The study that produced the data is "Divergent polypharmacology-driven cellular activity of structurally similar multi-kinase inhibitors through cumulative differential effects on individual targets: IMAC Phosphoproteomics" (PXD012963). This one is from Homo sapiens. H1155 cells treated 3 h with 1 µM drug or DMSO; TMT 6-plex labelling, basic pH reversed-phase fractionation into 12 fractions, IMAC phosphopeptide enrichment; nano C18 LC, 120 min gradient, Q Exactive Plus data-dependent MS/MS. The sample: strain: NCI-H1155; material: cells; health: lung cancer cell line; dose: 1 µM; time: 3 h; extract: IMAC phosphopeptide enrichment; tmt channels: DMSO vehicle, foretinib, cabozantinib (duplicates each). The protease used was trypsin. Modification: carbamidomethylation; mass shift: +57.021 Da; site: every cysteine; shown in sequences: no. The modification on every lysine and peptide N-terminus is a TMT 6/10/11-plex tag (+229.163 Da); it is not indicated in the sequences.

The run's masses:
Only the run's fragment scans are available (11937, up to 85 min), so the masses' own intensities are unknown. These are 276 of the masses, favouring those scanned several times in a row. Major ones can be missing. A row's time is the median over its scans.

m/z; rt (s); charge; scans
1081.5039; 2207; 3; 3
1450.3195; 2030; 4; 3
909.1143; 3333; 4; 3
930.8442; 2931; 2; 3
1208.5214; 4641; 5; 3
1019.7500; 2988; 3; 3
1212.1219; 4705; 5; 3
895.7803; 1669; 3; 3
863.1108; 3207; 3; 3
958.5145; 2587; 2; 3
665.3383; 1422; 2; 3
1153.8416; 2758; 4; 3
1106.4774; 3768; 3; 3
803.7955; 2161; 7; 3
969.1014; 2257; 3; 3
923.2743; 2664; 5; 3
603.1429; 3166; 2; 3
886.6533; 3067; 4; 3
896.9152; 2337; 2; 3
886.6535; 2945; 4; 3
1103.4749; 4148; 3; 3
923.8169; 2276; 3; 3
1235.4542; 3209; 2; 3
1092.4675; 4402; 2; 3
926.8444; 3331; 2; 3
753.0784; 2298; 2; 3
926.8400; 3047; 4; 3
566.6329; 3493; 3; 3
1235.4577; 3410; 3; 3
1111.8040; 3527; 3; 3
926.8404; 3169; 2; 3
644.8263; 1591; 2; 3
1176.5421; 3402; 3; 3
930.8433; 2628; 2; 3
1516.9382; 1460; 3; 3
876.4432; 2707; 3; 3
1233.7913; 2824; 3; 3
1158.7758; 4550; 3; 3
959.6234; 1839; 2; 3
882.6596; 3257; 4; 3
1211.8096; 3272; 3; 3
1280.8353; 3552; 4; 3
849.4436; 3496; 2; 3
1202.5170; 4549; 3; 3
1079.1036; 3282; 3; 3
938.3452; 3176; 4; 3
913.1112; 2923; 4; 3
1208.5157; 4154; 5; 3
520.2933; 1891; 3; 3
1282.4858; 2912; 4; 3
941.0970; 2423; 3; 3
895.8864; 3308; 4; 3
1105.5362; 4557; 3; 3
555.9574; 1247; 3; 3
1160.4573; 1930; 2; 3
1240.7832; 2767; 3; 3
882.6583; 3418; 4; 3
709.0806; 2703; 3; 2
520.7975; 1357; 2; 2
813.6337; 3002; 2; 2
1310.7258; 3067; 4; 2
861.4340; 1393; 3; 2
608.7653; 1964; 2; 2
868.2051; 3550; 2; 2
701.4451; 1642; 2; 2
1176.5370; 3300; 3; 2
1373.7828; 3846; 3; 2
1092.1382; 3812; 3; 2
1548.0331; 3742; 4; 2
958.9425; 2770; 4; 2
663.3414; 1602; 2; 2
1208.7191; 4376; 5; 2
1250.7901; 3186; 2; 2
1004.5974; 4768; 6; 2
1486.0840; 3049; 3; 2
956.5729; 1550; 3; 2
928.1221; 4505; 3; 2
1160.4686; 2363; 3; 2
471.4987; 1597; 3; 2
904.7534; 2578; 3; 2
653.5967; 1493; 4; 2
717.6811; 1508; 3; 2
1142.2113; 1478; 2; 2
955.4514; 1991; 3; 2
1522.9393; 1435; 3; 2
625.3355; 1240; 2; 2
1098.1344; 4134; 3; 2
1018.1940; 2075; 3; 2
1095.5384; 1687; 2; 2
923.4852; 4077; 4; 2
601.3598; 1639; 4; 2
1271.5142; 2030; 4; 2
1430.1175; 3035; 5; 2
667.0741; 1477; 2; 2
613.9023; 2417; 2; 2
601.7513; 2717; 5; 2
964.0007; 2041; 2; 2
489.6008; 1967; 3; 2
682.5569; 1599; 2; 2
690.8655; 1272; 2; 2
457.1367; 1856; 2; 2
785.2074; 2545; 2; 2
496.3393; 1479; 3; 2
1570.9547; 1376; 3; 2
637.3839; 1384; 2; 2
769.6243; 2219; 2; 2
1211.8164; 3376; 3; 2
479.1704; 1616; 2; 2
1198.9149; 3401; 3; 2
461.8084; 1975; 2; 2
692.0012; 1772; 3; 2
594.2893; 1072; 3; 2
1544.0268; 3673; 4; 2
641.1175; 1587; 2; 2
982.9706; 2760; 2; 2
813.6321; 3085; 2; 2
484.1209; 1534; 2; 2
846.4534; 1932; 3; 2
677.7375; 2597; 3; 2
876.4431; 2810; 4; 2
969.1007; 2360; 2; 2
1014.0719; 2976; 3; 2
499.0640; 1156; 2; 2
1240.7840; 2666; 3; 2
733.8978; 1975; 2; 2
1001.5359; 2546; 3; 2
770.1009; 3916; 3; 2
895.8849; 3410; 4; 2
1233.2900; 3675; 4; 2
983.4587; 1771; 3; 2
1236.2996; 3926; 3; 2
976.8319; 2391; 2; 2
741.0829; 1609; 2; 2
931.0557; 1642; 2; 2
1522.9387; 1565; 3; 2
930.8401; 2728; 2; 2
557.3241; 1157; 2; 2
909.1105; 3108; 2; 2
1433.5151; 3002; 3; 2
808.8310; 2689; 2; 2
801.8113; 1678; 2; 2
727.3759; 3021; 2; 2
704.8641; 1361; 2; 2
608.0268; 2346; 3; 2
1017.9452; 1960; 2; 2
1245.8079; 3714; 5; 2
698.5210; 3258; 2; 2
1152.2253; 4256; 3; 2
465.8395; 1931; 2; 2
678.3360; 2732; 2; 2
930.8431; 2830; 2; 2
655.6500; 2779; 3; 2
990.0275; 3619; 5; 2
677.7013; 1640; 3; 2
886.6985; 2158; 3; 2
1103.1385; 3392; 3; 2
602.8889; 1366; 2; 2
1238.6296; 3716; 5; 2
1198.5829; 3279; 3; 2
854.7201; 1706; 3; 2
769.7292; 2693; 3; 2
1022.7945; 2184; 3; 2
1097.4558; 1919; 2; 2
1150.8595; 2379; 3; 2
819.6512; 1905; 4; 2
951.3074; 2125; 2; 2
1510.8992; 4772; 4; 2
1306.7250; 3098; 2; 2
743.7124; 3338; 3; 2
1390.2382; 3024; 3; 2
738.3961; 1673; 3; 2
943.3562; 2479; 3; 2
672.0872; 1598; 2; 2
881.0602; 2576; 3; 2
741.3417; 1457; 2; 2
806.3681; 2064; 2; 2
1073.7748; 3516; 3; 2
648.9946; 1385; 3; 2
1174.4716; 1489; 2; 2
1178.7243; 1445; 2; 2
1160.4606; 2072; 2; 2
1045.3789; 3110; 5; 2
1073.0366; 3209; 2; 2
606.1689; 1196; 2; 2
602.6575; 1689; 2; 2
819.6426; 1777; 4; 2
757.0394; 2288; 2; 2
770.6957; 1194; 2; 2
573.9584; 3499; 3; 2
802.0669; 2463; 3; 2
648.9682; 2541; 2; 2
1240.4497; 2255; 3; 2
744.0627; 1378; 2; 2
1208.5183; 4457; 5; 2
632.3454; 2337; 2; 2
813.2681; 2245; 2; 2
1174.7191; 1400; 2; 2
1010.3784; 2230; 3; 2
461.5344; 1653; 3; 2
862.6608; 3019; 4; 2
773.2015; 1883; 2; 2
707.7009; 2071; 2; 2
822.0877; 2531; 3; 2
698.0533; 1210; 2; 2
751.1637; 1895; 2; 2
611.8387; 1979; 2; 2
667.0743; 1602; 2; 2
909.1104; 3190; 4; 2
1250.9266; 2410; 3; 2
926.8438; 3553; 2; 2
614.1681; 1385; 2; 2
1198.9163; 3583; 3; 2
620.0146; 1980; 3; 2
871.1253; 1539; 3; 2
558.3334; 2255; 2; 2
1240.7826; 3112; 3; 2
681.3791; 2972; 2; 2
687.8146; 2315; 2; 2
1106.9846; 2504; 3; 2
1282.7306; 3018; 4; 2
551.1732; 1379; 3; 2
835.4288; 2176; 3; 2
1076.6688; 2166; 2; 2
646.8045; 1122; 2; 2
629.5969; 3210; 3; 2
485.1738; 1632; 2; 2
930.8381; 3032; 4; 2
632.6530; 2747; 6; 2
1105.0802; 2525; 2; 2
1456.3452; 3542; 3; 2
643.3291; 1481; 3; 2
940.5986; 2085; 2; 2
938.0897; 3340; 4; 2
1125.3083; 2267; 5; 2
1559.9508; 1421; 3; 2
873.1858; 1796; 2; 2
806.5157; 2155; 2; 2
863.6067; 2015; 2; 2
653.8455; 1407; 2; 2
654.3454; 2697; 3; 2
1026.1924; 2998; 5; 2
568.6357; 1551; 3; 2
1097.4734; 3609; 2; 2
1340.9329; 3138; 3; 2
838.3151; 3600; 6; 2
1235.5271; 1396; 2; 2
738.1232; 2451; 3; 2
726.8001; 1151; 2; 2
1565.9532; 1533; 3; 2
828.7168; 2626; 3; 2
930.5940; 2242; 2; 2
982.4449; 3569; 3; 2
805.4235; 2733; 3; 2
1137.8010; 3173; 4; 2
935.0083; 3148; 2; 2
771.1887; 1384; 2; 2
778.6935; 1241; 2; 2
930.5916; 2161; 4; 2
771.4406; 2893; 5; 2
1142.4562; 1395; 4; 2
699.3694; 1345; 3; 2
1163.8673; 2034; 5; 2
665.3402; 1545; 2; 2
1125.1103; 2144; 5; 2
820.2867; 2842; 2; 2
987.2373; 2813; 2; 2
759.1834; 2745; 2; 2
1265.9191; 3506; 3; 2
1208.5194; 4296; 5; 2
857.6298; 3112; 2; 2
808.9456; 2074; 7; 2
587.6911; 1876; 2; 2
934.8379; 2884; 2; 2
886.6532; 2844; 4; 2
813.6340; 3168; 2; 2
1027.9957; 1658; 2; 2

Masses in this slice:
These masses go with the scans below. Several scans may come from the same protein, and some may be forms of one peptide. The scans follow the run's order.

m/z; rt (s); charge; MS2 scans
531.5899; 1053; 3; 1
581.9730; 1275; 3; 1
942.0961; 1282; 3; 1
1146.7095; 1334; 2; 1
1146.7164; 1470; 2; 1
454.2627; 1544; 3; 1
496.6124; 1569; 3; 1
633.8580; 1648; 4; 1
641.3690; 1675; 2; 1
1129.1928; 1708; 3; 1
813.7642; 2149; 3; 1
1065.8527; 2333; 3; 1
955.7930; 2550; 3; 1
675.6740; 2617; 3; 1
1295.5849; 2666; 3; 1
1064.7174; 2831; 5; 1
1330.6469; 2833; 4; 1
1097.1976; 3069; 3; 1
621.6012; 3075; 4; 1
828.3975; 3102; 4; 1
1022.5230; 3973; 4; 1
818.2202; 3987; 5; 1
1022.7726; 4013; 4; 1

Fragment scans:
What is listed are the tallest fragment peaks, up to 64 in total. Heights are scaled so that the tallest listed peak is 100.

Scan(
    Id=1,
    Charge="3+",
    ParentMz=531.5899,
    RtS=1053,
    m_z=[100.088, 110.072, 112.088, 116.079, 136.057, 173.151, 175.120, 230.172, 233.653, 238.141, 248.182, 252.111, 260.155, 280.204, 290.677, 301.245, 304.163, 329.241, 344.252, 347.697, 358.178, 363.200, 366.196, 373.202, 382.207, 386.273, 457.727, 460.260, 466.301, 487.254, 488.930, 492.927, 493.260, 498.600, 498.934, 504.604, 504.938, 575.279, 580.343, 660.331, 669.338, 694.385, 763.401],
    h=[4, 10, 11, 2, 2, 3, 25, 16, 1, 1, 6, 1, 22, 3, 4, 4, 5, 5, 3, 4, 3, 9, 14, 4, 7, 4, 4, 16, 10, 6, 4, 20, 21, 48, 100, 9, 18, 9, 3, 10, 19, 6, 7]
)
Peak identities: 175.120 is y1 | 260.155 is y4++ | 366.196 is y6++ | 329.241 is b1 | 466.301 is b2 | 233.653 is b2++ | 580.343 is b3 | 290.677 is b3++ | 694.385 is b4 | 347.697 is b4++ | 457.727 is y8-H3PO4++ | 763.401 is b5-H3PO4 | 382.207 is b5-H3PO4++ | 660.331 is b10-H3PO4++ | 301.245 is a1 | 498.600 is p-H3PO4+++ | 110.072 is imm. H | 112.088 is imm. R-NH3 | 230.172 is intact tag | 498.934 is p-H3PO4+++ iso1
Ranking:
1) VHNNS[Phospho]PDTSRR at M+1 | 80%

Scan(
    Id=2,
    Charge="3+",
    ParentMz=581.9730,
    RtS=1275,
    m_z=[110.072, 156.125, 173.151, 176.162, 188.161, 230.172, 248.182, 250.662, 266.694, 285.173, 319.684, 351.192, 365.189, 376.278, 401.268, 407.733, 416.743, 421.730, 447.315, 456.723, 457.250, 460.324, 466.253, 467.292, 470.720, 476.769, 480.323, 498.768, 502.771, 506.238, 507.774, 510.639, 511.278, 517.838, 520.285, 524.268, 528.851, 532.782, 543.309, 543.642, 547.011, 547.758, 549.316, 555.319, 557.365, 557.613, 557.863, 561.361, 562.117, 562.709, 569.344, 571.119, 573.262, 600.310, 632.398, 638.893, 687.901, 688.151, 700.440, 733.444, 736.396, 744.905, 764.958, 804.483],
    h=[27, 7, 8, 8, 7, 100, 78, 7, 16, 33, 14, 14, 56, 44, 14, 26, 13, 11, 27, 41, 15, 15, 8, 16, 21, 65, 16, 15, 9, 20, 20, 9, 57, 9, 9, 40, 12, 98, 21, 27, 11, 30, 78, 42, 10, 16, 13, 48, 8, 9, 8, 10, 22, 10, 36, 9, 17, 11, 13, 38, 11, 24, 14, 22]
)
Peak identities: 376.278 is y1 | 447.315 is y2 | 561.361 is y3 | 632.398 is y4 | 733.444 is y5 | 804.483 is y6 | 250.662 is b2++ | 470.720 is b5++ | 506.238 is b6++ | 569.344 is b3-H3PO4 | 285.173 is b3-H3PO4++ | 365.189 is b4-H3PO4++ | 421.730 is b5-H3PO4++ | 457.250 is b6-H3PO4++ | 507.774 is b7-H3PO4++ | 547.758 is b7-H2O++ | 600.310 is b9-H3PO4++ | 549.316 is p-H3PO4+++ | 230.172 is intact tag
Ranking:
1) RNS[Phospho]CLATANAK | 99%
Protein: Zinc finger protein 318 (ZNF318, Q5VUA4)

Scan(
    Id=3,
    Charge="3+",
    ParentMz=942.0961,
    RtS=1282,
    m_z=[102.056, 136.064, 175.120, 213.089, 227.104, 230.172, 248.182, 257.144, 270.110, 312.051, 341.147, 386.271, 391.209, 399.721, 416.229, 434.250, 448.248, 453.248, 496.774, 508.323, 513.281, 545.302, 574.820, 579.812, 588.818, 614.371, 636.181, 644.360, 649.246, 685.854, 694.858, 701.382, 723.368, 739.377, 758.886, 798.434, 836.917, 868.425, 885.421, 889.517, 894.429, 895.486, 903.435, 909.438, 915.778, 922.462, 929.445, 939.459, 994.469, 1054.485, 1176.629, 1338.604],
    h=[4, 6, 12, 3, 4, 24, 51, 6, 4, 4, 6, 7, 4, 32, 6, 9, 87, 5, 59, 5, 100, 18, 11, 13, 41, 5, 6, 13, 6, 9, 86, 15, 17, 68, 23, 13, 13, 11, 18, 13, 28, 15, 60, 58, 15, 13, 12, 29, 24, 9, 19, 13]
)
Peak identities: 175.120 is y1 | 416.229 is y4 | 513.281 is y5 | 257.144 is y5++ | 739.377 is y7 | 868.425 is y8 | 939.459 is y9 | 1054.485 is y10 | 386.271 is b1 | 644.360 is b3 | 701.382 is b4 | 798.434 is b5 | 399.721 is b5++ | 895.486 is b6 | 448.248 is b6++ | 496.774 is b7++ | 545.302 is b8++ | 1176.629 is b9 | 588.818 is b9++ | 694.858 is b11++ | 723.368 is b12++ | 758.886 is b13++ | 1338.604 is y14-H3PO4 | 391.209 is b5-NH3++ | 579.812 is b9-H2O++ | 685.854 is b11-H2O++ | 836.917 is b15-H3PO4++ | 894.429 is b16-H3PO4++ | 994.469 is b18-H3PO4++ | 909.438 is p-H3PO4+++ | 213.089 is int. PD | 227.104 is int. EP | 270.110 is int. PDG | 341.147 is int. PDGA | 102.056 is imm. E | 230.172 is intact tag
Ranking:
1) REEGPPPPSPDGASS[Phospho]DAEPEPPSGR | 85%
2) REEGPPPPSPDGAS[Phospho]SDAEPEPPSGR | 15%
Localization is not certain.
Protein: Structural maintenance of chromosomes protein 4 (SMC4, Q9NTJ3)

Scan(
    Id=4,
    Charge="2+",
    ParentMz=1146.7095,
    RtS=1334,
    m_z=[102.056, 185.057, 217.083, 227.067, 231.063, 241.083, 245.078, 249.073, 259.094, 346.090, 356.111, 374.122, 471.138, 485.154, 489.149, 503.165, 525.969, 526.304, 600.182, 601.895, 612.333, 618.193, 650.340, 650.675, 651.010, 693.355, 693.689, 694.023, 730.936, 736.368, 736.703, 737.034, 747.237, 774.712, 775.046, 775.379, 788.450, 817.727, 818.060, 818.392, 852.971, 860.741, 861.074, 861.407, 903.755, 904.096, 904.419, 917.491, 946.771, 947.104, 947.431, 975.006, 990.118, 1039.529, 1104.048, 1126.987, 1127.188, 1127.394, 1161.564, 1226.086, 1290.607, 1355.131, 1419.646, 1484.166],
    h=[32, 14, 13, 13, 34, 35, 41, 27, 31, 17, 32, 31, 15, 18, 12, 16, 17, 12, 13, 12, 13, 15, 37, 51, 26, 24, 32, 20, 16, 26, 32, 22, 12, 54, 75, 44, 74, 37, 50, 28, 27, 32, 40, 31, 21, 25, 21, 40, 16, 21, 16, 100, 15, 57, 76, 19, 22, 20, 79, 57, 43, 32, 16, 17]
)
Peak identities: 788.450 is b6
Ranking:
1) MSVAGLKKQ[Deamidated]FHK at M+1 | 25%
2) MSVAGLKKQFHK at M+2 | 10%
Either deamidation, or the instrument picked a heavier isotope.
Protein: Endophilin-A1 (SH3GL2, Q99962) (or a close relative), if the peptide is right

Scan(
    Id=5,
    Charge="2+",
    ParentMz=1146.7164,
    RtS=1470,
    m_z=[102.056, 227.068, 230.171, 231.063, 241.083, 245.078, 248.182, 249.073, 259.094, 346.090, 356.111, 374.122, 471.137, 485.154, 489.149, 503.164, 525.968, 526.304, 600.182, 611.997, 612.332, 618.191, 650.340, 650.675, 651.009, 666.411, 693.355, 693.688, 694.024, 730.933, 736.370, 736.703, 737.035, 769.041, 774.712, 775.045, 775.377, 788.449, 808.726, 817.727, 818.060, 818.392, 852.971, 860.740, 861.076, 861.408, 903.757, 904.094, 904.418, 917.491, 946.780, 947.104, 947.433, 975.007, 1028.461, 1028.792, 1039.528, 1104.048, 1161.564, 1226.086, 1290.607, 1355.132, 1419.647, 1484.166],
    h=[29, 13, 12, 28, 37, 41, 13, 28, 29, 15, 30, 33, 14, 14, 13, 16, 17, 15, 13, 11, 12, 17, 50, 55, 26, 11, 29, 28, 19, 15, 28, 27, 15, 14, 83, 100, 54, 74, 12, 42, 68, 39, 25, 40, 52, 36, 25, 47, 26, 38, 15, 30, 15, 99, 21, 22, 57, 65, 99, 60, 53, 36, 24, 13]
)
Peak identities: 788.449 is b6 | 230.171 is intact tag
Ranking:
1) MSVAGLKKQFHK at M+2 | 40%
Protein: Endophilin-A1 (SH3GL2, Q99962) (or a close relative), if the peptide is right

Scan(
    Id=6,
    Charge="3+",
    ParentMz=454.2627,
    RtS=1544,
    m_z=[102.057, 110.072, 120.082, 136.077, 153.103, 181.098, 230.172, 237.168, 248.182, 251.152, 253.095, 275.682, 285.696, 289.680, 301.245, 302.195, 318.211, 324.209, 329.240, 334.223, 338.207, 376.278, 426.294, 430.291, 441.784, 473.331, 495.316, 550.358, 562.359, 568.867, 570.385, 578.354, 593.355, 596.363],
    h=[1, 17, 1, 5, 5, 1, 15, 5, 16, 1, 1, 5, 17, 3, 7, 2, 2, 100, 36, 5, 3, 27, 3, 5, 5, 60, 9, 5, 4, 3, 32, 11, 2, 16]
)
Peak identities: 376.278 is y1 | 473.331 is y2 | 237.168 is y2++ | 570.385 is y3 | 285.696 is y3++ | 334.223 is y4++ | 329.240 is b1 | 426.294 is b2 | 495.316 is b3-H3PO4 | 596.363 is b4-H3PO4 | 301.245 is a1 | 230.172 is intact tag
Ranking:
1) VPS[Phospho]TPPPK | 55%
2) VPST[Phospho]PPPK | 45%
Localization is not certain.
Protein: Splicing factor, arginine/serine-rich 19 (SCAF1, Q9H7N4)

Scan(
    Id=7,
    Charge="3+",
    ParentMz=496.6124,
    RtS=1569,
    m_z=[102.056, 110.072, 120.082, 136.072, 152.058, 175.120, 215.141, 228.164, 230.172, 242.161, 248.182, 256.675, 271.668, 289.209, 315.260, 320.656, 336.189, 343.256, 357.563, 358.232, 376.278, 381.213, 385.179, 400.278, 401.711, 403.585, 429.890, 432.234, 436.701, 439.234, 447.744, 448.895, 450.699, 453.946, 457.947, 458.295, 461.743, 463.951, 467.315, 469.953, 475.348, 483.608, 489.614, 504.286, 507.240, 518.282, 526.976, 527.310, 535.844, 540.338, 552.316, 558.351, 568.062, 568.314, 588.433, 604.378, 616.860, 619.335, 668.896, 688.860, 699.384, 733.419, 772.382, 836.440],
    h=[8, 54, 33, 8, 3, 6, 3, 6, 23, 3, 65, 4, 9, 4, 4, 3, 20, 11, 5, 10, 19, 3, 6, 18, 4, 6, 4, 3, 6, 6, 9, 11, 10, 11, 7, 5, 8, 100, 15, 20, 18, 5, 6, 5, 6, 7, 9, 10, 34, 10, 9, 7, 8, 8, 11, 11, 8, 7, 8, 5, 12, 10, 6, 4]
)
Peak identities: 376.278 is y1 | 475.348 is y2 | 588.433 is y3 | 320.656 is b3++ | 385.179 is b4++ | 450.699 is b5++ | 507.240 is b6++ | 271.668 is b3-H3PO4++ | 336.189 is b4-H3PO4++ | 401.711 is b5-H3PO4++ | 463.951 is p-H3PO4+++ | 102.056 is imm. E | 230.172 is intact tag
Ranking:
1) RSS[Phospho]EMLVK | 55%
2) RS[Phospho]SEMLVK | 40%
Localization is not certain.
Protein: Kinesin light chain 2 (KLC2, Q9H0B6)

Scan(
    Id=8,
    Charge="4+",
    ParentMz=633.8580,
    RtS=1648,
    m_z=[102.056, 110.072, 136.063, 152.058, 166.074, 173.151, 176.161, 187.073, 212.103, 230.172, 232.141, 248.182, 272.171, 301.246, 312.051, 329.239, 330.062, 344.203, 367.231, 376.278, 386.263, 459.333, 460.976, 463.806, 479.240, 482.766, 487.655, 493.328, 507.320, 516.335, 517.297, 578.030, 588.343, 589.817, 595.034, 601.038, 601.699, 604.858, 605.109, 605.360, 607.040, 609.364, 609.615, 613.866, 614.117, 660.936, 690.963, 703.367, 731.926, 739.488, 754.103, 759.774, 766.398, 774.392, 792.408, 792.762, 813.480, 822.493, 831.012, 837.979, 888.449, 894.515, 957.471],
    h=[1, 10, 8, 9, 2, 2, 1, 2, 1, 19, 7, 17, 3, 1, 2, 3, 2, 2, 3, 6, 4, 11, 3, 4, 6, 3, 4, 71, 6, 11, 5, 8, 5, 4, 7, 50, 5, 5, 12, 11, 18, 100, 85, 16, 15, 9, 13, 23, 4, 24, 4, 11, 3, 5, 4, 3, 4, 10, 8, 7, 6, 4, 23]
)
Peak identities: 272.171 is y2 | 463.806 is y6++ | 690.963 is y8++ | 460.976 is y8+++ | 739.488 is y9++ | 493.328 is y9+++ | 329.239 is b1 | 386.263 is b2 | 517.297 is b3 | 588.343 is b4 | 703.367 is b5 | 888.449 is b7 | 831.012 is y11-H3PO4++ | 957.471 is b8-H3PO4 | 301.246 is a1 | 609.364 is p-H3PO4++++ | 187.073 is int. AD | 230.172 is intact tag | 609.615 is p-H3PO4++++ iso1
Ranking:
1) VGMADANS[Phospho]PPKPLSKPR | 99%
Protein: DNA (cytosine-5)-methyltransferase 1 (DNMT1, P26358)

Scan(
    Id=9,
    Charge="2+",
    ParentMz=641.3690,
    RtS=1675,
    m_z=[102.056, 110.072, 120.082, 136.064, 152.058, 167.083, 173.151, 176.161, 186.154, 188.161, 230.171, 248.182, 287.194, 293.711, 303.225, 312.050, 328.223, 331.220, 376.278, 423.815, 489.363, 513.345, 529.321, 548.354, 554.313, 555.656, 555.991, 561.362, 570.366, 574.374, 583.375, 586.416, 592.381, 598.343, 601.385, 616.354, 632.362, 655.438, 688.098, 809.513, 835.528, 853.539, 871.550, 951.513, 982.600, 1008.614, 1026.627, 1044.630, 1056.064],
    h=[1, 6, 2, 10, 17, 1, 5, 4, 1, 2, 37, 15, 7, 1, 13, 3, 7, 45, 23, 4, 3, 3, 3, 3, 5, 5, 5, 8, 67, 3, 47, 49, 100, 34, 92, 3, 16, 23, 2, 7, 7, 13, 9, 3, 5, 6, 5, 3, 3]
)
Peak identities: 376.278 is y1 | 489.363 is y2 | 586.416 is y3 | 951.513 is y6 | 331.220 is b1 | 529.321 is b3 | 655.438 is y4-H3PO4 | 328.223 is y4-H3PO4++ | 853.539 is y6-H3PO4 | 598.343 is b4-H3PO4 | 303.225 is a1 | 592.381 is p-H3PO4++ | 632.362 is p-H2O++ | 230.171 is intact tag
Ranking:
1) TPTS[Phospho]PIK | 90%
2) TPTS[Phospho]PLK | 5%
These differ only by I and L, which have the same mass.
Protein: Protein phosphatase 1 regulatory subunit 12A (PPP1R12A, O14974) (or a close relative)

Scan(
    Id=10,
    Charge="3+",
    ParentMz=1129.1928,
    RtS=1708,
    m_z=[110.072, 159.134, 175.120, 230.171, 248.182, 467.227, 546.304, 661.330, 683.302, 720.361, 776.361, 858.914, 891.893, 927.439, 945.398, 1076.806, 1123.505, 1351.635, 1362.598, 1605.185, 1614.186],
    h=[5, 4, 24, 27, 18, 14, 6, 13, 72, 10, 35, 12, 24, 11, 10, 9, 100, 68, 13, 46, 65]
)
Peak identities: 175.120 is y1 | 467.227 is y3 | 683.302 is y5 | 945.398 is y7 | 720.361 is y9++ | 858.914 is y11++ | 927.439 is y12++ | 1362.598 is y20++ | 546.304 is b2 | 661.330 is b3 | 776.361 is b4 | 891.893 is b13++ | 1351.635 is b18++ | 110.072 is imm. H | 230.171 is intact tag
Ranking:
1) CRDDSFFGETSHNYHKFDSEYER at M+1 | 99%
Protein: Matrin-3 (MATR3, P43243)

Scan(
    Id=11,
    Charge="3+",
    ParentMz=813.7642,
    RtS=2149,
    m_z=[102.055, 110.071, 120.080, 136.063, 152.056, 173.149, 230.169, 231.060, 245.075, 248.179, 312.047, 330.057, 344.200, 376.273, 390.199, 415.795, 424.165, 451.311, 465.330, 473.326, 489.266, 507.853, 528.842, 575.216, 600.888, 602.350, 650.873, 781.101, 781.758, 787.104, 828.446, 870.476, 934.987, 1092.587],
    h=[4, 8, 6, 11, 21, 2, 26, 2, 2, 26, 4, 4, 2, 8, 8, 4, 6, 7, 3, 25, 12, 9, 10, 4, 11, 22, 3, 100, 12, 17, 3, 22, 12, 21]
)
Peak identities: 376.273 is y1 | 473.326 is y2 | 415.795 is y3++ | 451.311 is y4++ | 507.853 is y5++ | 600.888 is y7++ | 390.199 is b1 | 489.266 is b2 | 602.350 is b3 | 828.446 is b5 | 870.476 is y12-H3PO4++ | 934.987 is b13-H3PO4++ | 781.101 is p-H3PO4+++ | 245.075 is int. ED | 102.055 is imm. E | 230.169 is intact tag
Ranking:
1) CVLPEEDS[Phospho]GELAKPK | 99%
Protein: Serine-threonine kinase receptor-associated protein (STRAP, Q9Y3F4)

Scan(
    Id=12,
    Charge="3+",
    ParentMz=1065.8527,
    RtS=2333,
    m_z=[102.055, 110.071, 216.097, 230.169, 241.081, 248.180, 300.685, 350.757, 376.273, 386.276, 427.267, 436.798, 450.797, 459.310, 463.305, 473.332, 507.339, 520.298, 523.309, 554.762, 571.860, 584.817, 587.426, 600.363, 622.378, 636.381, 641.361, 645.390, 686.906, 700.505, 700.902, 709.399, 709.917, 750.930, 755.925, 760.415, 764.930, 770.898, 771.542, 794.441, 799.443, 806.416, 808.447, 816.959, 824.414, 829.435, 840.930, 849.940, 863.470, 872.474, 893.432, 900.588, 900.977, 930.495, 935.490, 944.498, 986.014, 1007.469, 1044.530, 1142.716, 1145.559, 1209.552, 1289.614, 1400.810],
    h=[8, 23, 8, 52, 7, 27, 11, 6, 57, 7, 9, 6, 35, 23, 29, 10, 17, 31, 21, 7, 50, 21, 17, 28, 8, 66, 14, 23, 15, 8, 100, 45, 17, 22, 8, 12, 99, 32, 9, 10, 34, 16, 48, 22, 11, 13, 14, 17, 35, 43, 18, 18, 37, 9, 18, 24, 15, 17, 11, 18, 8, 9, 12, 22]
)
Peak identities: 376.273 is y1 | 523.309 is y2 | 824.414 is y4 | 587.426 is b1 | 700.505 is b2 | 350.757 is b2++ | 771.542 is b3 | 386.276 is b3++ | 900.588 is b4 | 450.797 is b4++ | 507.339 is b5++ | 1142.716 is b6 | 571.860 is b6++ | 636.381 is b7++ | 700.902 is b8++ | 764.930 is b9++ | 808.447 is b10++ | 872.474 is b11++ | 944.498 is b13++ | 459.310 is y2-CH4SO | 645.390 is y3-CH4SO | 760.415 is y4-CH4SO | 893.432 is y5-H3PO4 | 1007.469 is y6-H3PO4 | 554.762 is y7-H3PO4++ | 755.925 is b9-H2O++ | 799.443 is b10-H2O++ | 863.470 is b11-H2O++ | 935.490 is b13-H2O++ | 986.014 is b14-H2O++ | 216.097 is int. QS | 102.055 is imm. E | 230.169 is intact tag
Ranking:
1) KIAELEEEQSQGSTTNS[Phospho]DWM[Oxidation]K at M+1 | 98%
Protein: Microtubule-associated protein 1B (MAP1B, P46821)

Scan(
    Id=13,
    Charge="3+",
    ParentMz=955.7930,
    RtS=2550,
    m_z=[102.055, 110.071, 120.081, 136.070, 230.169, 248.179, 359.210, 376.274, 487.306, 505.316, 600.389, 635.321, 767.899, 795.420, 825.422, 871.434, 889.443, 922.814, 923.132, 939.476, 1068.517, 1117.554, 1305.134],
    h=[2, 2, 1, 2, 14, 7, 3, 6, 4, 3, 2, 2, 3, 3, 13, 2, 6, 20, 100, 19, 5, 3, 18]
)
Peak identities: 376.274 is y1 | 505.316 is y2 | 359.210 is b1 | 635.321 is b3 | 825.422 is b10++ | 939.476 is b12++ | 1068.517 is b14++ | 487.306 is y2-H2O | 889.443 is y6-H3PO4 | 1117.554 is y8-H3PO4 | 795.420 is y10-H3PO4++ | 600.389 is int. LEK | 102.055 is imm. E | 120.081 is imm. F | 230.169 is intact tag
Ranking:
1) EFEENGLEKDLDEEGS[Phospho]EK at M+1 | 99%
Protein: 17S U2 SnRNP complex component HTATSF1 (HTATSF1, O43719)

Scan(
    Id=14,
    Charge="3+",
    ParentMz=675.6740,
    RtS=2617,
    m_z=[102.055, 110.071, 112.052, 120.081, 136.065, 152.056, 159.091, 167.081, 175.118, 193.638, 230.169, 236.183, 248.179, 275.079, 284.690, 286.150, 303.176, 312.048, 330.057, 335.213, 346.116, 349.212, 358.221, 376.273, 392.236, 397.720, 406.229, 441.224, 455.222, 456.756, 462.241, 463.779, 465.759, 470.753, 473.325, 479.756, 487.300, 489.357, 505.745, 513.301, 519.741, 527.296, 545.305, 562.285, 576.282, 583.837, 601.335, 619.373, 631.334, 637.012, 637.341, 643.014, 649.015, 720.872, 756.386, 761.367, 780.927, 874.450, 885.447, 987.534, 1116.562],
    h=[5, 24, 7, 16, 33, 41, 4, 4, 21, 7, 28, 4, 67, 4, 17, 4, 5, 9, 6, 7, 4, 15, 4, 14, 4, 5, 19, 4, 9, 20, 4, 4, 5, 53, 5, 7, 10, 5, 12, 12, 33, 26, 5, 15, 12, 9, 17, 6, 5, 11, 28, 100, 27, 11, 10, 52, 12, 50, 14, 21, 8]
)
Peak identities: 175.118 is y1 | 303.176 is y2 | 487.300 is y4 | 601.335 is y5 | 761.367 is y6 | 874.450 is y7 | 987.534 is y8 | 193.638 is b1++ | 455.222 is b5++ | 519.741 is b6++ | 576.282 is b7++ | 286.150 is y2-NH3 | 284.690 is b3-H3PO4++ | 349.212 is b4-H3PO4++ | 406.229 is b5-H3PO4++ | 470.753 is b6-H3PO4++ | 527.296 is b7-H3PO4++ | 583.837 is b8-H3PO4++ | 720.872 is b10-H3PO4++ | 756.386 is b11-H3PO4++ | 643.014 is p-H3PO4+++ | 275.079 is int. CN | 346.116 is int. CNA | 102.055 is imm. E | 230.169 is intact tag
Ranking:
1) RLS[Phospho]ENEIICNALQR | 99%
Protein: Calcium-binding and coiled-coil domain-containing protein 2 (CALCOCO2, Q13137)

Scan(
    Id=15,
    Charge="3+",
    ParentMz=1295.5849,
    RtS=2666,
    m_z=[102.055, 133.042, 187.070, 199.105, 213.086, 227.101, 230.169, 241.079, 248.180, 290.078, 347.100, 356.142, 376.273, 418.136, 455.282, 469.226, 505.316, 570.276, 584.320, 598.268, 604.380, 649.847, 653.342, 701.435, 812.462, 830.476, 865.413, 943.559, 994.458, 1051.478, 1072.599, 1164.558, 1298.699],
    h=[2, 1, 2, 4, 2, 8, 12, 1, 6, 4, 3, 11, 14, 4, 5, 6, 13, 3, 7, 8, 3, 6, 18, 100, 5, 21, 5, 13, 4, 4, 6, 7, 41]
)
Peak identities: 376.273 is y1 | 505.316 is y2 | 604.380 is y3 | 701.435 is y4 | 830.476 is y5 | 943.559 is y6 | 1072.599 is y7 | 1298.699 is y9 | 649.847 is y9++ | 455.282 is b3 | 584.320 is b4 | 812.462 is y5-H2O | 653.342 is b5-H3PO4 | 865.413 is b7-H3PO4 | 994.458 is b8-H3PO4 | 1051.478 is b9-H3PO4 | 1164.558 is b10-H3PO4 | 187.070 is int. EG | 199.105 is int. TP | 213.086 is int. PD | 227.101 is int. PE | 290.078 is int. EC | 347.100 is int. GEC | 356.142 is int. PEE | 418.136 is int. CEQ | 469.226 is int. PEEL | 598.268 is int. PEELE | 102.055 is imm. E | 133.042 is imm. C(cam) | 230.169 is intact tag
Ranking:
1) GPAES[Phospho]PDEGITTTEGEGECEQTPEELEPVEK at M+2 | 95%
Protein: Microtubule-associated protein 1B (MAP1B, P46821)

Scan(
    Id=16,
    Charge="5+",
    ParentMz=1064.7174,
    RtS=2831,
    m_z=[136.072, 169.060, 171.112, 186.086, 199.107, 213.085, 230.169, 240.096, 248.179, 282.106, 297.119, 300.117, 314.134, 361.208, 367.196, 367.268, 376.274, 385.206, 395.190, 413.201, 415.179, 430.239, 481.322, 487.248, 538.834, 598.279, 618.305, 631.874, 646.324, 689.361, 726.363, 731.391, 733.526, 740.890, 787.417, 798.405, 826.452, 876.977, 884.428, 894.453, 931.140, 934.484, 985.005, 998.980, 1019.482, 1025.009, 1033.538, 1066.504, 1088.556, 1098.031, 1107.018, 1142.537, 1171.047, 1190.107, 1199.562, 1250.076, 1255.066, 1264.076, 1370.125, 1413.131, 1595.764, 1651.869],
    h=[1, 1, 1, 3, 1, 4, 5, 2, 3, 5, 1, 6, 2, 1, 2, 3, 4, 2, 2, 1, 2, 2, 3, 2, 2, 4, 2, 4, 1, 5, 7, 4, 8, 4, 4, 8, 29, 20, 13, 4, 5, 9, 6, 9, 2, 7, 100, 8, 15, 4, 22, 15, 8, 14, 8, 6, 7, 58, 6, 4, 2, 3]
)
Peak identities: 376.274 is y1 | 733.526 is y2 | 367.268 is y2++ | 481.322 is y4++ | 538.834 is y5++ | 631.874 is y6++ | 826.452 is y9++ | 876.977 is y10++ | 934.484 is y11++ | 985.005 is y12++ | 1033.538 is y13++ | 689.361 is y13+++ | 1190.107 is y16++ | 931.140 is y20+++ | 361.208 is b1 | 618.305 is b3 | 731.391 is b4 | 894.453 is b5 | 1066.504 is b7 | 740.890 is b9++ | 798.405 is b10++ | 884.428 is b12++ | 998.980 is b14++ | 1107.018 is b16++ | 1142.537 is b17++ | 1171.047 is b18++ | 1199.562 is b19++ | 1264.076 is b20++ | 1370.125 is b22++ | 1088.556 is y14-H2O++ | 1255.066 is b20-H2O++ | 171.112 is int. LG | 186.086 is int. GQ | 199.107 is int. PT | 213.085 is int. PD | 282.106 is int. PDS-H2O | 300.117 is int. PDS | 314.134 is int. PTD | 413.201 is int. PDSL | 415.179 is int. PTDT | 598.279 is int. PDSLGQ | 230.169 is intact tag
Ranking:
1) MQELYGDGKDGDTQTDAGGEPDSLGQQPTDTPYEWDLDKK at M+2 | 95%
Protein: 17S U2 SnRNP complex component HTATSF1 (HTATSF1, O43719)

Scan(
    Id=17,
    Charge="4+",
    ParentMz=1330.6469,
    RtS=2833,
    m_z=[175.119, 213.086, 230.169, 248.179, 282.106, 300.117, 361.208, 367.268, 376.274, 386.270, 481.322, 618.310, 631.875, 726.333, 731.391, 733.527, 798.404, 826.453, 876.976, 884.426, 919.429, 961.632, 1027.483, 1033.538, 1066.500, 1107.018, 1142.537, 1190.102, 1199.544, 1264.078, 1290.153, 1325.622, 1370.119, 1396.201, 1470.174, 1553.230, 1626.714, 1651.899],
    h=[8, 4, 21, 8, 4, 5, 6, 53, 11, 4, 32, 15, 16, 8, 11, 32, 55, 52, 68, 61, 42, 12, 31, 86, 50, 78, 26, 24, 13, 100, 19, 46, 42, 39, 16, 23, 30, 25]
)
Peak identities: 376.274 is y1 | 733.527 is y2 | 367.268 is y2++ | 961.632 is y4 | 481.322 is y4++ | 631.875 is y6++ | 1651.899 is y9 | 826.453 is y9++ | 876.976 is y10++ | 1033.538 is y13++ | 1190.102 is y16++ | 1290.153 is y18++ | 1396.201 is y20++ | 361.208 is b1 | 618.310 is b3 | 731.391 is b4 | 1066.500 is b7 | 798.404 is b10++ | 884.426 is b12++ | 1107.018 is b16++ | 1142.537 is b17++ | 1264.078 is b20++ | 1370.119 is b22++ | 1470.174 is b24++ | 213.086 is int. PD | 282.106 is int. PDS-H2O | 300.117 is int. PDS | 230.169 is intact tag
Ranking:
1) MQELYGDGKDGDTQTDAGGEPDSLGQQPTDTPYEWDLDKK at M+2 | 90%
Protein: 17S U2 SnRNP complex component HTATSF1 (HTATSF1, O43719)

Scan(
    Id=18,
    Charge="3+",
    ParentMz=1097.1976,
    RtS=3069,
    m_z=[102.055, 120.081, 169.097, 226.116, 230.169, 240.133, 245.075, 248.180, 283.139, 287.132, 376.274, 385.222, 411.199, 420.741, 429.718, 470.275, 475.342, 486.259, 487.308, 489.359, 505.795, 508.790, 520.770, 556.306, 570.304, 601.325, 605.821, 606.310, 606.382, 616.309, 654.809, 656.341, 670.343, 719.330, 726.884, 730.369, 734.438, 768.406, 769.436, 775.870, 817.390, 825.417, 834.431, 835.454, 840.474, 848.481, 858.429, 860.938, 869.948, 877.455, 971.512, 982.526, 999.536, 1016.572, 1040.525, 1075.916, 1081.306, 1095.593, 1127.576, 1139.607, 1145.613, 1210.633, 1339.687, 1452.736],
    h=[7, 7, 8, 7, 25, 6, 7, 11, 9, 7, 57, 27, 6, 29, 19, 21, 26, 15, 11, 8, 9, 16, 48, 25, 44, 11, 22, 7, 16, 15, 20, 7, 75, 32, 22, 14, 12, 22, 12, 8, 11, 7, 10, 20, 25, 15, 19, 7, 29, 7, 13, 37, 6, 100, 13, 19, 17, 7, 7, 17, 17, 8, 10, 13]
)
Peak identities: 376.274 is y1 | 475.342 is y2 | 606.382 is y3 | 734.438 is y4 | 848.481 is y5 | 1016.572 is y7 | 508.790 is y7++ | 1145.613 is y8 | 601.325 is b3 | 730.369 is b4 | 858.429 is b5 | 429.718 is b5++ | 971.512 is b6 | 486.259 is b6++ | 654.809 is b9++ | 719.330 is b10++ | 775.870 is b11++ | 999.536 is y7-NH3 | 1040.525 is b7-H3PO4 | 520.770 is b7-H3PO4++ | 1139.607 is b8-H3PO4 | 570.304 is b8-H3PO4++ | 1210.633 is b9-H3PO4 | 605.821 is b9-H3PO4++ | 1339.687 is b10-H3PO4 | 670.343 is b10-H3PO4++ | 726.884 is b11-H3PO4++ | 817.390 is b12-H2O++ | 834.431 is b13-H3PO4++ | 869.948 is b14-H3PO4++ | 169.097 is int. PA | 283.139 is int. PAN | 287.132 is int. TNA | 411.199 is int. PANQ | 102.055 is imm. E | 120.081 is imm. F | 230.169 is intact tag
Ranking:
1) AYHEQLS[Phospho]VAEITNACFEPANQMVK at M+1 | 90%
Protein: Tubulin alpha-1B chain (TUBA1B, P68363) (or a close relative)

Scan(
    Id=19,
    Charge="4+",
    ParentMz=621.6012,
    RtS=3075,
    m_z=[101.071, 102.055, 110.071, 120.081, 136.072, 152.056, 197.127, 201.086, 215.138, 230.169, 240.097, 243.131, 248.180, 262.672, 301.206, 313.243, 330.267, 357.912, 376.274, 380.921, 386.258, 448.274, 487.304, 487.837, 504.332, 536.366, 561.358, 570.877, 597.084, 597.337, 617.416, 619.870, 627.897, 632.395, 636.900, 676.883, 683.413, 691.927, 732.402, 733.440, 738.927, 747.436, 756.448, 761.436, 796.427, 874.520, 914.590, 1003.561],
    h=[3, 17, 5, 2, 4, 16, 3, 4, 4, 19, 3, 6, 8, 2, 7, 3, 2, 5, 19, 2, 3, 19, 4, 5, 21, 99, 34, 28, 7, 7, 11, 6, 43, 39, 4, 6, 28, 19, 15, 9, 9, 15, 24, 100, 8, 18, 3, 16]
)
Peak identities: 376.274 is y1 | 504.332 is y2 | 617.416 is y3 | 487.837 is y4++ | 536.366 is y5++ | 357.912 is y5+++ | 619.870 is y6++ | 676.883 is y7++ | 301.206 is b1 | 448.274 is b2 | 561.358 is b3 | 632.395 is b4 | 761.436 is b5 | 874.520 is b6 | 1003.561 is b7 | 487.304 is y2-NH3 | 570.877 is y6-H3PO4++ | 627.897 is y7-H3PO4++ | 691.927 is y8-H3PO4++ | 732.402 is y8-NH3++ | 756.448 is y9-H3PO4++ | 796.427 is y9-H2O++ | 733.440 is a5 | 201.086 is int. AE | 215.138 is int. EL-CO | 243.131 is int. EL | 101.071 is imm. Q | 102.055 is imm. E | 120.081 is imm. F | 230.169 is intact tag
Ranking:
1) AFLAELEQNS[Phospho]PKIQK | 99%
Protein: Microtubule-actin cross-linking factor 1, isoforms 1/2/3/4/5 (MACF1, Q9UPN3)

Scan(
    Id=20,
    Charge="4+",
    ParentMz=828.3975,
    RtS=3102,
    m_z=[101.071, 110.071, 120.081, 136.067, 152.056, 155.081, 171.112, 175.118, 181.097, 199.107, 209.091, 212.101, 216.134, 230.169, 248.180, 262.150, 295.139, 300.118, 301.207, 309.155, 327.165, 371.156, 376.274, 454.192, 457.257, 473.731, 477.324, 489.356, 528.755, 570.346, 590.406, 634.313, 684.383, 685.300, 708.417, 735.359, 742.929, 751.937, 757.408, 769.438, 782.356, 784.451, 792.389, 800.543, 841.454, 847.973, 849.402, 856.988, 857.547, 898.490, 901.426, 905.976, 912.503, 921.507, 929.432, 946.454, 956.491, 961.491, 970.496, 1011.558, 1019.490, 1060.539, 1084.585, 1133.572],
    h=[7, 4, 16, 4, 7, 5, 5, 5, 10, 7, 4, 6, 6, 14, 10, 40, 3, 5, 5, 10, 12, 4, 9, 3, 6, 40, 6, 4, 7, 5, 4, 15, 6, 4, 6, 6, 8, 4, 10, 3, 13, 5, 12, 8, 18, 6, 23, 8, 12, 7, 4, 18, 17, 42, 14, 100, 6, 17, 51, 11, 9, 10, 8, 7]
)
Peak identities: 175.118 is y1 | 262.150 is y2 | 634.313 is y6 | 735.359 is y7 | 792.389 is y8 | 849.402 is y9 | 946.454 is y10 | 473.731 is y10++ | 301.207 is b1 | 782.356 is b5 | 929.432 is b6 | 757.408 is b9++ | 1019.490 is b13++ | 528.755 is y11-H2O++ | 457.257 is b3-H3PO4 | 570.346 is b4-H3PO4 | 684.383 is b5-H3PO4 | 708.417 is b9-H3PO4++ | 841.454 is b11-H3PO4++ | 905.976 is b12-H3PO4++ | 970.496 is b13-H3PO4++ | 1133.572 is b16-H3PO4++ | 155.081 is int. PG | 171.112 is int. GL | 181.097 is int. PT-H2O | 199.107 is int. PT | 212.101 is int. PGG | 309.155 is int. PTQ-H2O | 327.165 is int. PTQ | 101.071 is imm. Q | 120.081 is imm. F | 230.169 is intact tag
Ranking:
1) ASS[Phospho]LNFLNKS[Phospho]VEEPTQPGGTGLSDSR at M+1 | 50%
2) AS[Phospho]SLNFLNKS[Phospho]VEEPTQPGGTGLSDSR at M+1 | 45%
Localization is not certain.
Protein: Kinesin light chain 2 (KLC2, Q9H0B6)

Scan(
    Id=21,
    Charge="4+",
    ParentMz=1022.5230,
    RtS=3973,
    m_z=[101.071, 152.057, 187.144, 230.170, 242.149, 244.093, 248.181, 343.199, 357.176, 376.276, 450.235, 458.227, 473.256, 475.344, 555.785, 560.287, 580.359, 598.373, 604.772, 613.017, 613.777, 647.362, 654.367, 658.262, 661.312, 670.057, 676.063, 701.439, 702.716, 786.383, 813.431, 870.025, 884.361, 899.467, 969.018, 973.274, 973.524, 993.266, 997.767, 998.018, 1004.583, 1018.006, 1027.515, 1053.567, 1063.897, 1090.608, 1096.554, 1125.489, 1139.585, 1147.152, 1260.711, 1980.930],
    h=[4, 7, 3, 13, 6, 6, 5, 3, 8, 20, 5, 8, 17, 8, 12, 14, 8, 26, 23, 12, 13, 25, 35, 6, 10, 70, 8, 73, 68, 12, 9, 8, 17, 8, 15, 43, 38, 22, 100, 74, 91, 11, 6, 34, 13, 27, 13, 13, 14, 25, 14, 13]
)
Peak identities: 376.276 is y1 | 475.344 is y2 | 701.439 is y4 | 647.362 is y9++ | 613.017 is y12+++ | 1053.567 is y15++ | 702.716 is y15+++ | 1139.585 is y17++ | 658.262 is b4 | 884.361 is b6 | 1125.489 is b8 | 1980.930 is b16 | 598.373 is y9-H3PO4++ | 870.025 is y12-H3PO4++ | 1004.583 is y15-H3PO4++ | 1090.608 is y17-H3PO4++ | 1147.152 is y18-H3PO4++ | 473.256 is b3-H2O | 560.287 is b4-H3PO4 | 786.383 is b6-H3PO4 | 899.467 is b7-H3PO4 | 1027.515 is b8-H3PO4 | 997.767 is p-H3PO4++++ | 1018.006 is p-NH3++++ | 242.149 is int. LQ | 244.093 is int. QD | 343.199 is int. LQT | 357.176 is int. LQD | 458.227 is int. TLQD | 813.431 is int. PGDKAD | 101.071 is imm. Q | 230.170 is intact tag | 998.018 is p-H3PO4++++ iso1
Ranking:
1) SSSS[Phospho]PELQTLQDILGDPGDKADVGRLS[Phospho]PEVK at M+1 | 30%
2) S[Phospho]SSSPELQTLQDILGDPGDKADVGRLS[Phospho]PEVK at M+1 | 25%
3) SSS[Phospho]SPELQTLQDILGDPGDKADVGRLS[Phospho]PEVK at M+1 | 20%
4) SS[Phospho]SSPELQTLQDILGDPGDKADVGRLS[Phospho]PEVK at M+1 | 15%
Localization is not certain.
Protein: Tuberin (TSC2, P49815)

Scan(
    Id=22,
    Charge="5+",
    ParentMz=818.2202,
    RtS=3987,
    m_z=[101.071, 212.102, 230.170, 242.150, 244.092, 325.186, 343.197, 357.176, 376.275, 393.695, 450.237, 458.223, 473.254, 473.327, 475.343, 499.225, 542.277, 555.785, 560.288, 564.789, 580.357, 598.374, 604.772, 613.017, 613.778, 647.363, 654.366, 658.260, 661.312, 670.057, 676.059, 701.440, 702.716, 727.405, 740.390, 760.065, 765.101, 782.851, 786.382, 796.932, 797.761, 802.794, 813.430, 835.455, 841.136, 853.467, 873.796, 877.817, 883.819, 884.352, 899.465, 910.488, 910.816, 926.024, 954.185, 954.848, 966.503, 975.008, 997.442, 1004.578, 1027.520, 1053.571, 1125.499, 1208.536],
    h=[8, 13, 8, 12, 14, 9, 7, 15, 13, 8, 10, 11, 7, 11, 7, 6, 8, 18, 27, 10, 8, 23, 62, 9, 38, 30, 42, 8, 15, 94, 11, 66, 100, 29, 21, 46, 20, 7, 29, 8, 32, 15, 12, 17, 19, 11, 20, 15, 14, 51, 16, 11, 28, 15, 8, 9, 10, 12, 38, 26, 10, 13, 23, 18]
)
Peak identities: 376.275 is y1 | 475.343 is y2 | 701.440 is y4 | 647.363 is y9++ | 740.390 is y11++ | 613.017 is y12+++ | 1053.571 is y15++ | 702.716 is y15+++ | 760.065 is y17+++ | 797.761 is y18+++ | 835.455 is y19+++ | 873.796 is y20+++ | 954.185 is y22+++ | 658.260 is b4 | 884.352 is b6 | 997.442 is b7 | 1125.499 is b8 | 598.374 is y9-H3PO4++ | 1004.578 is y15-H3PO4++ | 473.254 is b3-H3PO4 | 560.288 is b4-H3PO4 | 786.382 is b6-H3PO4 | 899.465 is b7-H3PO4 | 1027.520 is b8-H3PO4 | 1208.536 is b9-H2O | 242.150 is int. LQ | 244.092 is int. QD | 325.186 is int. LQT-H2O | 343.197 is int. LQT | 357.176 is int. LQD | 458.223 is int. TLQD | 813.430 is int. PGDKAD | 101.071 is imm. Q | 230.170 is intact tag
Ranking:
1) S[Phospho]SSSPELQTLQDILGDPGDKADVGRLS[Phospho]PEVK at M+1 | 40%
2) SSSS[Phospho]PELQTLQDILGDPGDKADVGRLS[Phospho]PEVK at M+1 | 30%
3) SSS[Phospho]SPELQTLQDILGDPGDKADVGRLS[Phospho]PEVK at M+1 | 15%
4) SS[Phospho]SSPELQTLQDILGDPGDKADVGRLS[Phospho]PEVK at M+1 | 10%
Localization is not certain.
Protein: Tuberin (TSC2, P49815)

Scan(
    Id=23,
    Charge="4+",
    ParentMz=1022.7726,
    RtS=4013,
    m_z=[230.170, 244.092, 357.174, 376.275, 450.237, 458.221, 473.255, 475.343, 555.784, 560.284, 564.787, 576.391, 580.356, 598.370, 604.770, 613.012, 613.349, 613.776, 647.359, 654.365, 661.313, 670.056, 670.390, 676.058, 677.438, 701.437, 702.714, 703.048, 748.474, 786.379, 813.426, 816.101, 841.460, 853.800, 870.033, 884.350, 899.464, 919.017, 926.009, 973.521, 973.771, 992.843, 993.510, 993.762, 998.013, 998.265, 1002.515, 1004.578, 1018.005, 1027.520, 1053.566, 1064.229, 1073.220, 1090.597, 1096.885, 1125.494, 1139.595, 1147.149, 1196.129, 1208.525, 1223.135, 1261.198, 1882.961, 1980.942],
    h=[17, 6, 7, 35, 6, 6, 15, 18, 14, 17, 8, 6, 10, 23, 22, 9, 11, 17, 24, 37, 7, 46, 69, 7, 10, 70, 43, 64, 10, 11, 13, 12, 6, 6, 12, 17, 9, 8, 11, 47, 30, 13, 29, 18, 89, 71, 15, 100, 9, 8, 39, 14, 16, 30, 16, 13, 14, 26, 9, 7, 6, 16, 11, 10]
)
Peak identities: 376.275 is y1 | 475.343 is y2 | 701.437 is y4 | 647.359 is y9++ | 919.017 is y12++ | 613.012 is y12+++ | 1053.566 is y15++ | 702.714 is y15+++ | 1139.595 is y17++ | 1196.129 is y18++ | 884.350 is b6 | 1125.494 is b8 | 1980.942 is b16 | 598.370 is y9-H3PO4++ | 870.033 is y12-H3PO4++ | 1004.578 is y15-H3PO4++ | 1090.597 is y17-H3PO4++ | 1147.149 is y18-H3PO4++ | 1261.198 is y20-H3PO4++ | 473.255 is b3-H2O | 560.284 is b4-H3PO4 | 786.379 is b6-H3PO4 | 899.464 is b7-H3PO4 | 1027.520 is b8-H3PO4 | 1208.525 is b9-H2O | 1882.961 is b16-H3PO4 | 1018.005 is p-NH3++++ | 244.092 is int. QD | 357.174 is int. LQD | 458.221 is int. TLQD | 813.426 is int. PGDKAD | 230.170 is intact tag | 613.349 is y12+++ iso1 | 703.048 is y15+++ iso1
Ranking:
1) SSSS[Phospho]PELQTLQDILGDPGDKADVGRLS[Phospho]PEVK at M+2 | 40%
2) SSS[Phospho]SPELQTLQDILGDPGDKADVGRLS[Phospho]PEVK at M+2 | 20%
3) S[Phospho]SSSPELQTLQDILGDPGDKADVGRLS[Phospho]PEVK at M+2 | 15%
4) SS[Phospho]SSPELQTLQDILGDPGDKADVGRLS[Phospho]PEVK at M+2 | 10%
Localization is not certain.
Protein: Tuberin (TSC2, P49815)

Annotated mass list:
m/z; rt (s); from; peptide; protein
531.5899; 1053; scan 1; VHNNS[Phospho]PDTSRR at M+1 (uncertain); -
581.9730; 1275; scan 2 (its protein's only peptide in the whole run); RNS[Phospho]CLATANAK; ZNF318 (rests on one peptide)
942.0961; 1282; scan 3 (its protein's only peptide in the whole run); REEGPPPPSPDGASS[Phospho]DAEPEPPSGR (site uncertain); SMC4 (rests on one peptide)
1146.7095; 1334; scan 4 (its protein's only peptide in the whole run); MSVAGLKKQ[Deamidated]FHK at M+1 (only a guess); SH3GL2 (or a close relative), if the peptide is right (rests on one peptide)
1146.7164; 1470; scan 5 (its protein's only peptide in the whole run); MSVAGLKKQFHK at M+2 (only a guess); SH3GL2 (or a close relative), if the peptide is right (rests on one peptide)
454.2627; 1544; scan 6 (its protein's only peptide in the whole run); VPS[Phospho]TPPPK (site uncertain); SCAF1 (rests on one peptide)
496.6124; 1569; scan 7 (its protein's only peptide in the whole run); RSS[Phospho]EMLVK (site uncertain); KLC2 (rests on one peptide)
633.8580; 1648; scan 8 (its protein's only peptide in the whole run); VGMADANS[Phospho]PPKPLSKPR; DNMT1 (rests on one peptide)
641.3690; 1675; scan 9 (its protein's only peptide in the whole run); TPTS[Phospho]PIK; PPP1R12A (or a close relative) (rests on one peptide)
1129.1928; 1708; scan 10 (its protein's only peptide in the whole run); CRDDSFFGETSHNYHKFDSEYER at M+1; MATR3 (rests on one peptide)
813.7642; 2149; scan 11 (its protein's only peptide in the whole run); CVLPEEDS[Phospho]GELAKPK; STRAP (rests on one peptide)
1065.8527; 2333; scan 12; KIAELEEEQSQGSTTNS[Phospho]DWM[Oxidation]K at M+1; MAP1B
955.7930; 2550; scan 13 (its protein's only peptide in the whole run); EFEENGLEKDLDEEGS[Phospho]EK at M+1; HTATSF1 (rests on one peptide)
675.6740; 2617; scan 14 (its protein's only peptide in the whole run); RLS[Phospho]ENEIICNALQR; CALCOCO2 (rests on one peptide)
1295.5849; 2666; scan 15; GPAES[Phospho]PDEGITTTEGEGECEQTPEELEPVEK at M+2; MAP1B
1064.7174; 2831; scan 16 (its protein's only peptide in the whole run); MQELYGDGKDGDTQTDAGGEPDSLGQQPTDTPYEWDLDKK at M+2; HTATSF1 (rests on one peptide)
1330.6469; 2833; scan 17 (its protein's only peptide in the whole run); MQELYGDGKDGDTQTDAGGEPDSLGQQPTDTPYEWDLDKK at M+2; HTATSF1 (rests on one peptide)
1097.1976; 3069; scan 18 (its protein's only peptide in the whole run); AYHEQLS[Phospho]VAEITNACFEPANQMVK at M+1; TUBA1B (or a close relative) (rests on one peptide)
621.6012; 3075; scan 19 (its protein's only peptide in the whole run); AFLAELEQNS[Phospho]PKIQK; MACF1 (rests on one peptide)
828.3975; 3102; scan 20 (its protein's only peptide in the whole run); ASS[Phospho]LNFLNKS[Phospho]VEEPTQPGGTGLSDSR at M+1 (site uncertain); KLC2 (rests on one peptide)
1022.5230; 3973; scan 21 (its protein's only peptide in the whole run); SSSS[Phospho]PELQTLQDILGDPGDKADVGRLS[Phospho]PEVK at M+1 (site uncertain); TSC2 (rests on one peptide)
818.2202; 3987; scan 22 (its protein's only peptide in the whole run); S[Phospho]SSSPELQTLQDILGDPGDKADVGRLS[Phospho]PEVK at M+1 (site uncertain); TSC2 (rests on one peptide)
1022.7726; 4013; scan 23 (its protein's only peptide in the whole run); SSSS[Phospho]PELQTLQDILGDPGDKADVGRLS[Phospho]PEVK at M+2 (site uncertain); TSC2 (rests on one peptide)

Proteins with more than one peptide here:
- Scans 7 and 20: 2 peptides of Kinesin light chain 2 (KLC2, Q9H0B6). These scans cover residues 555-562 and 580-605 of its 622 residues.
- Scans 12 and 15: 2 peptides of Microtubule-associated protein 1B (MAP1B, P46821). These scans cover residues 327-347 and 887-917 of its 2468 residues.
- Scans 13, 16 and 17: 2 peptides of 17S U2 SnRNP complex component HTATSF1 (HTATSF1, O43719). These scans cover residues 18-57 and 564-581 of its 755 residues.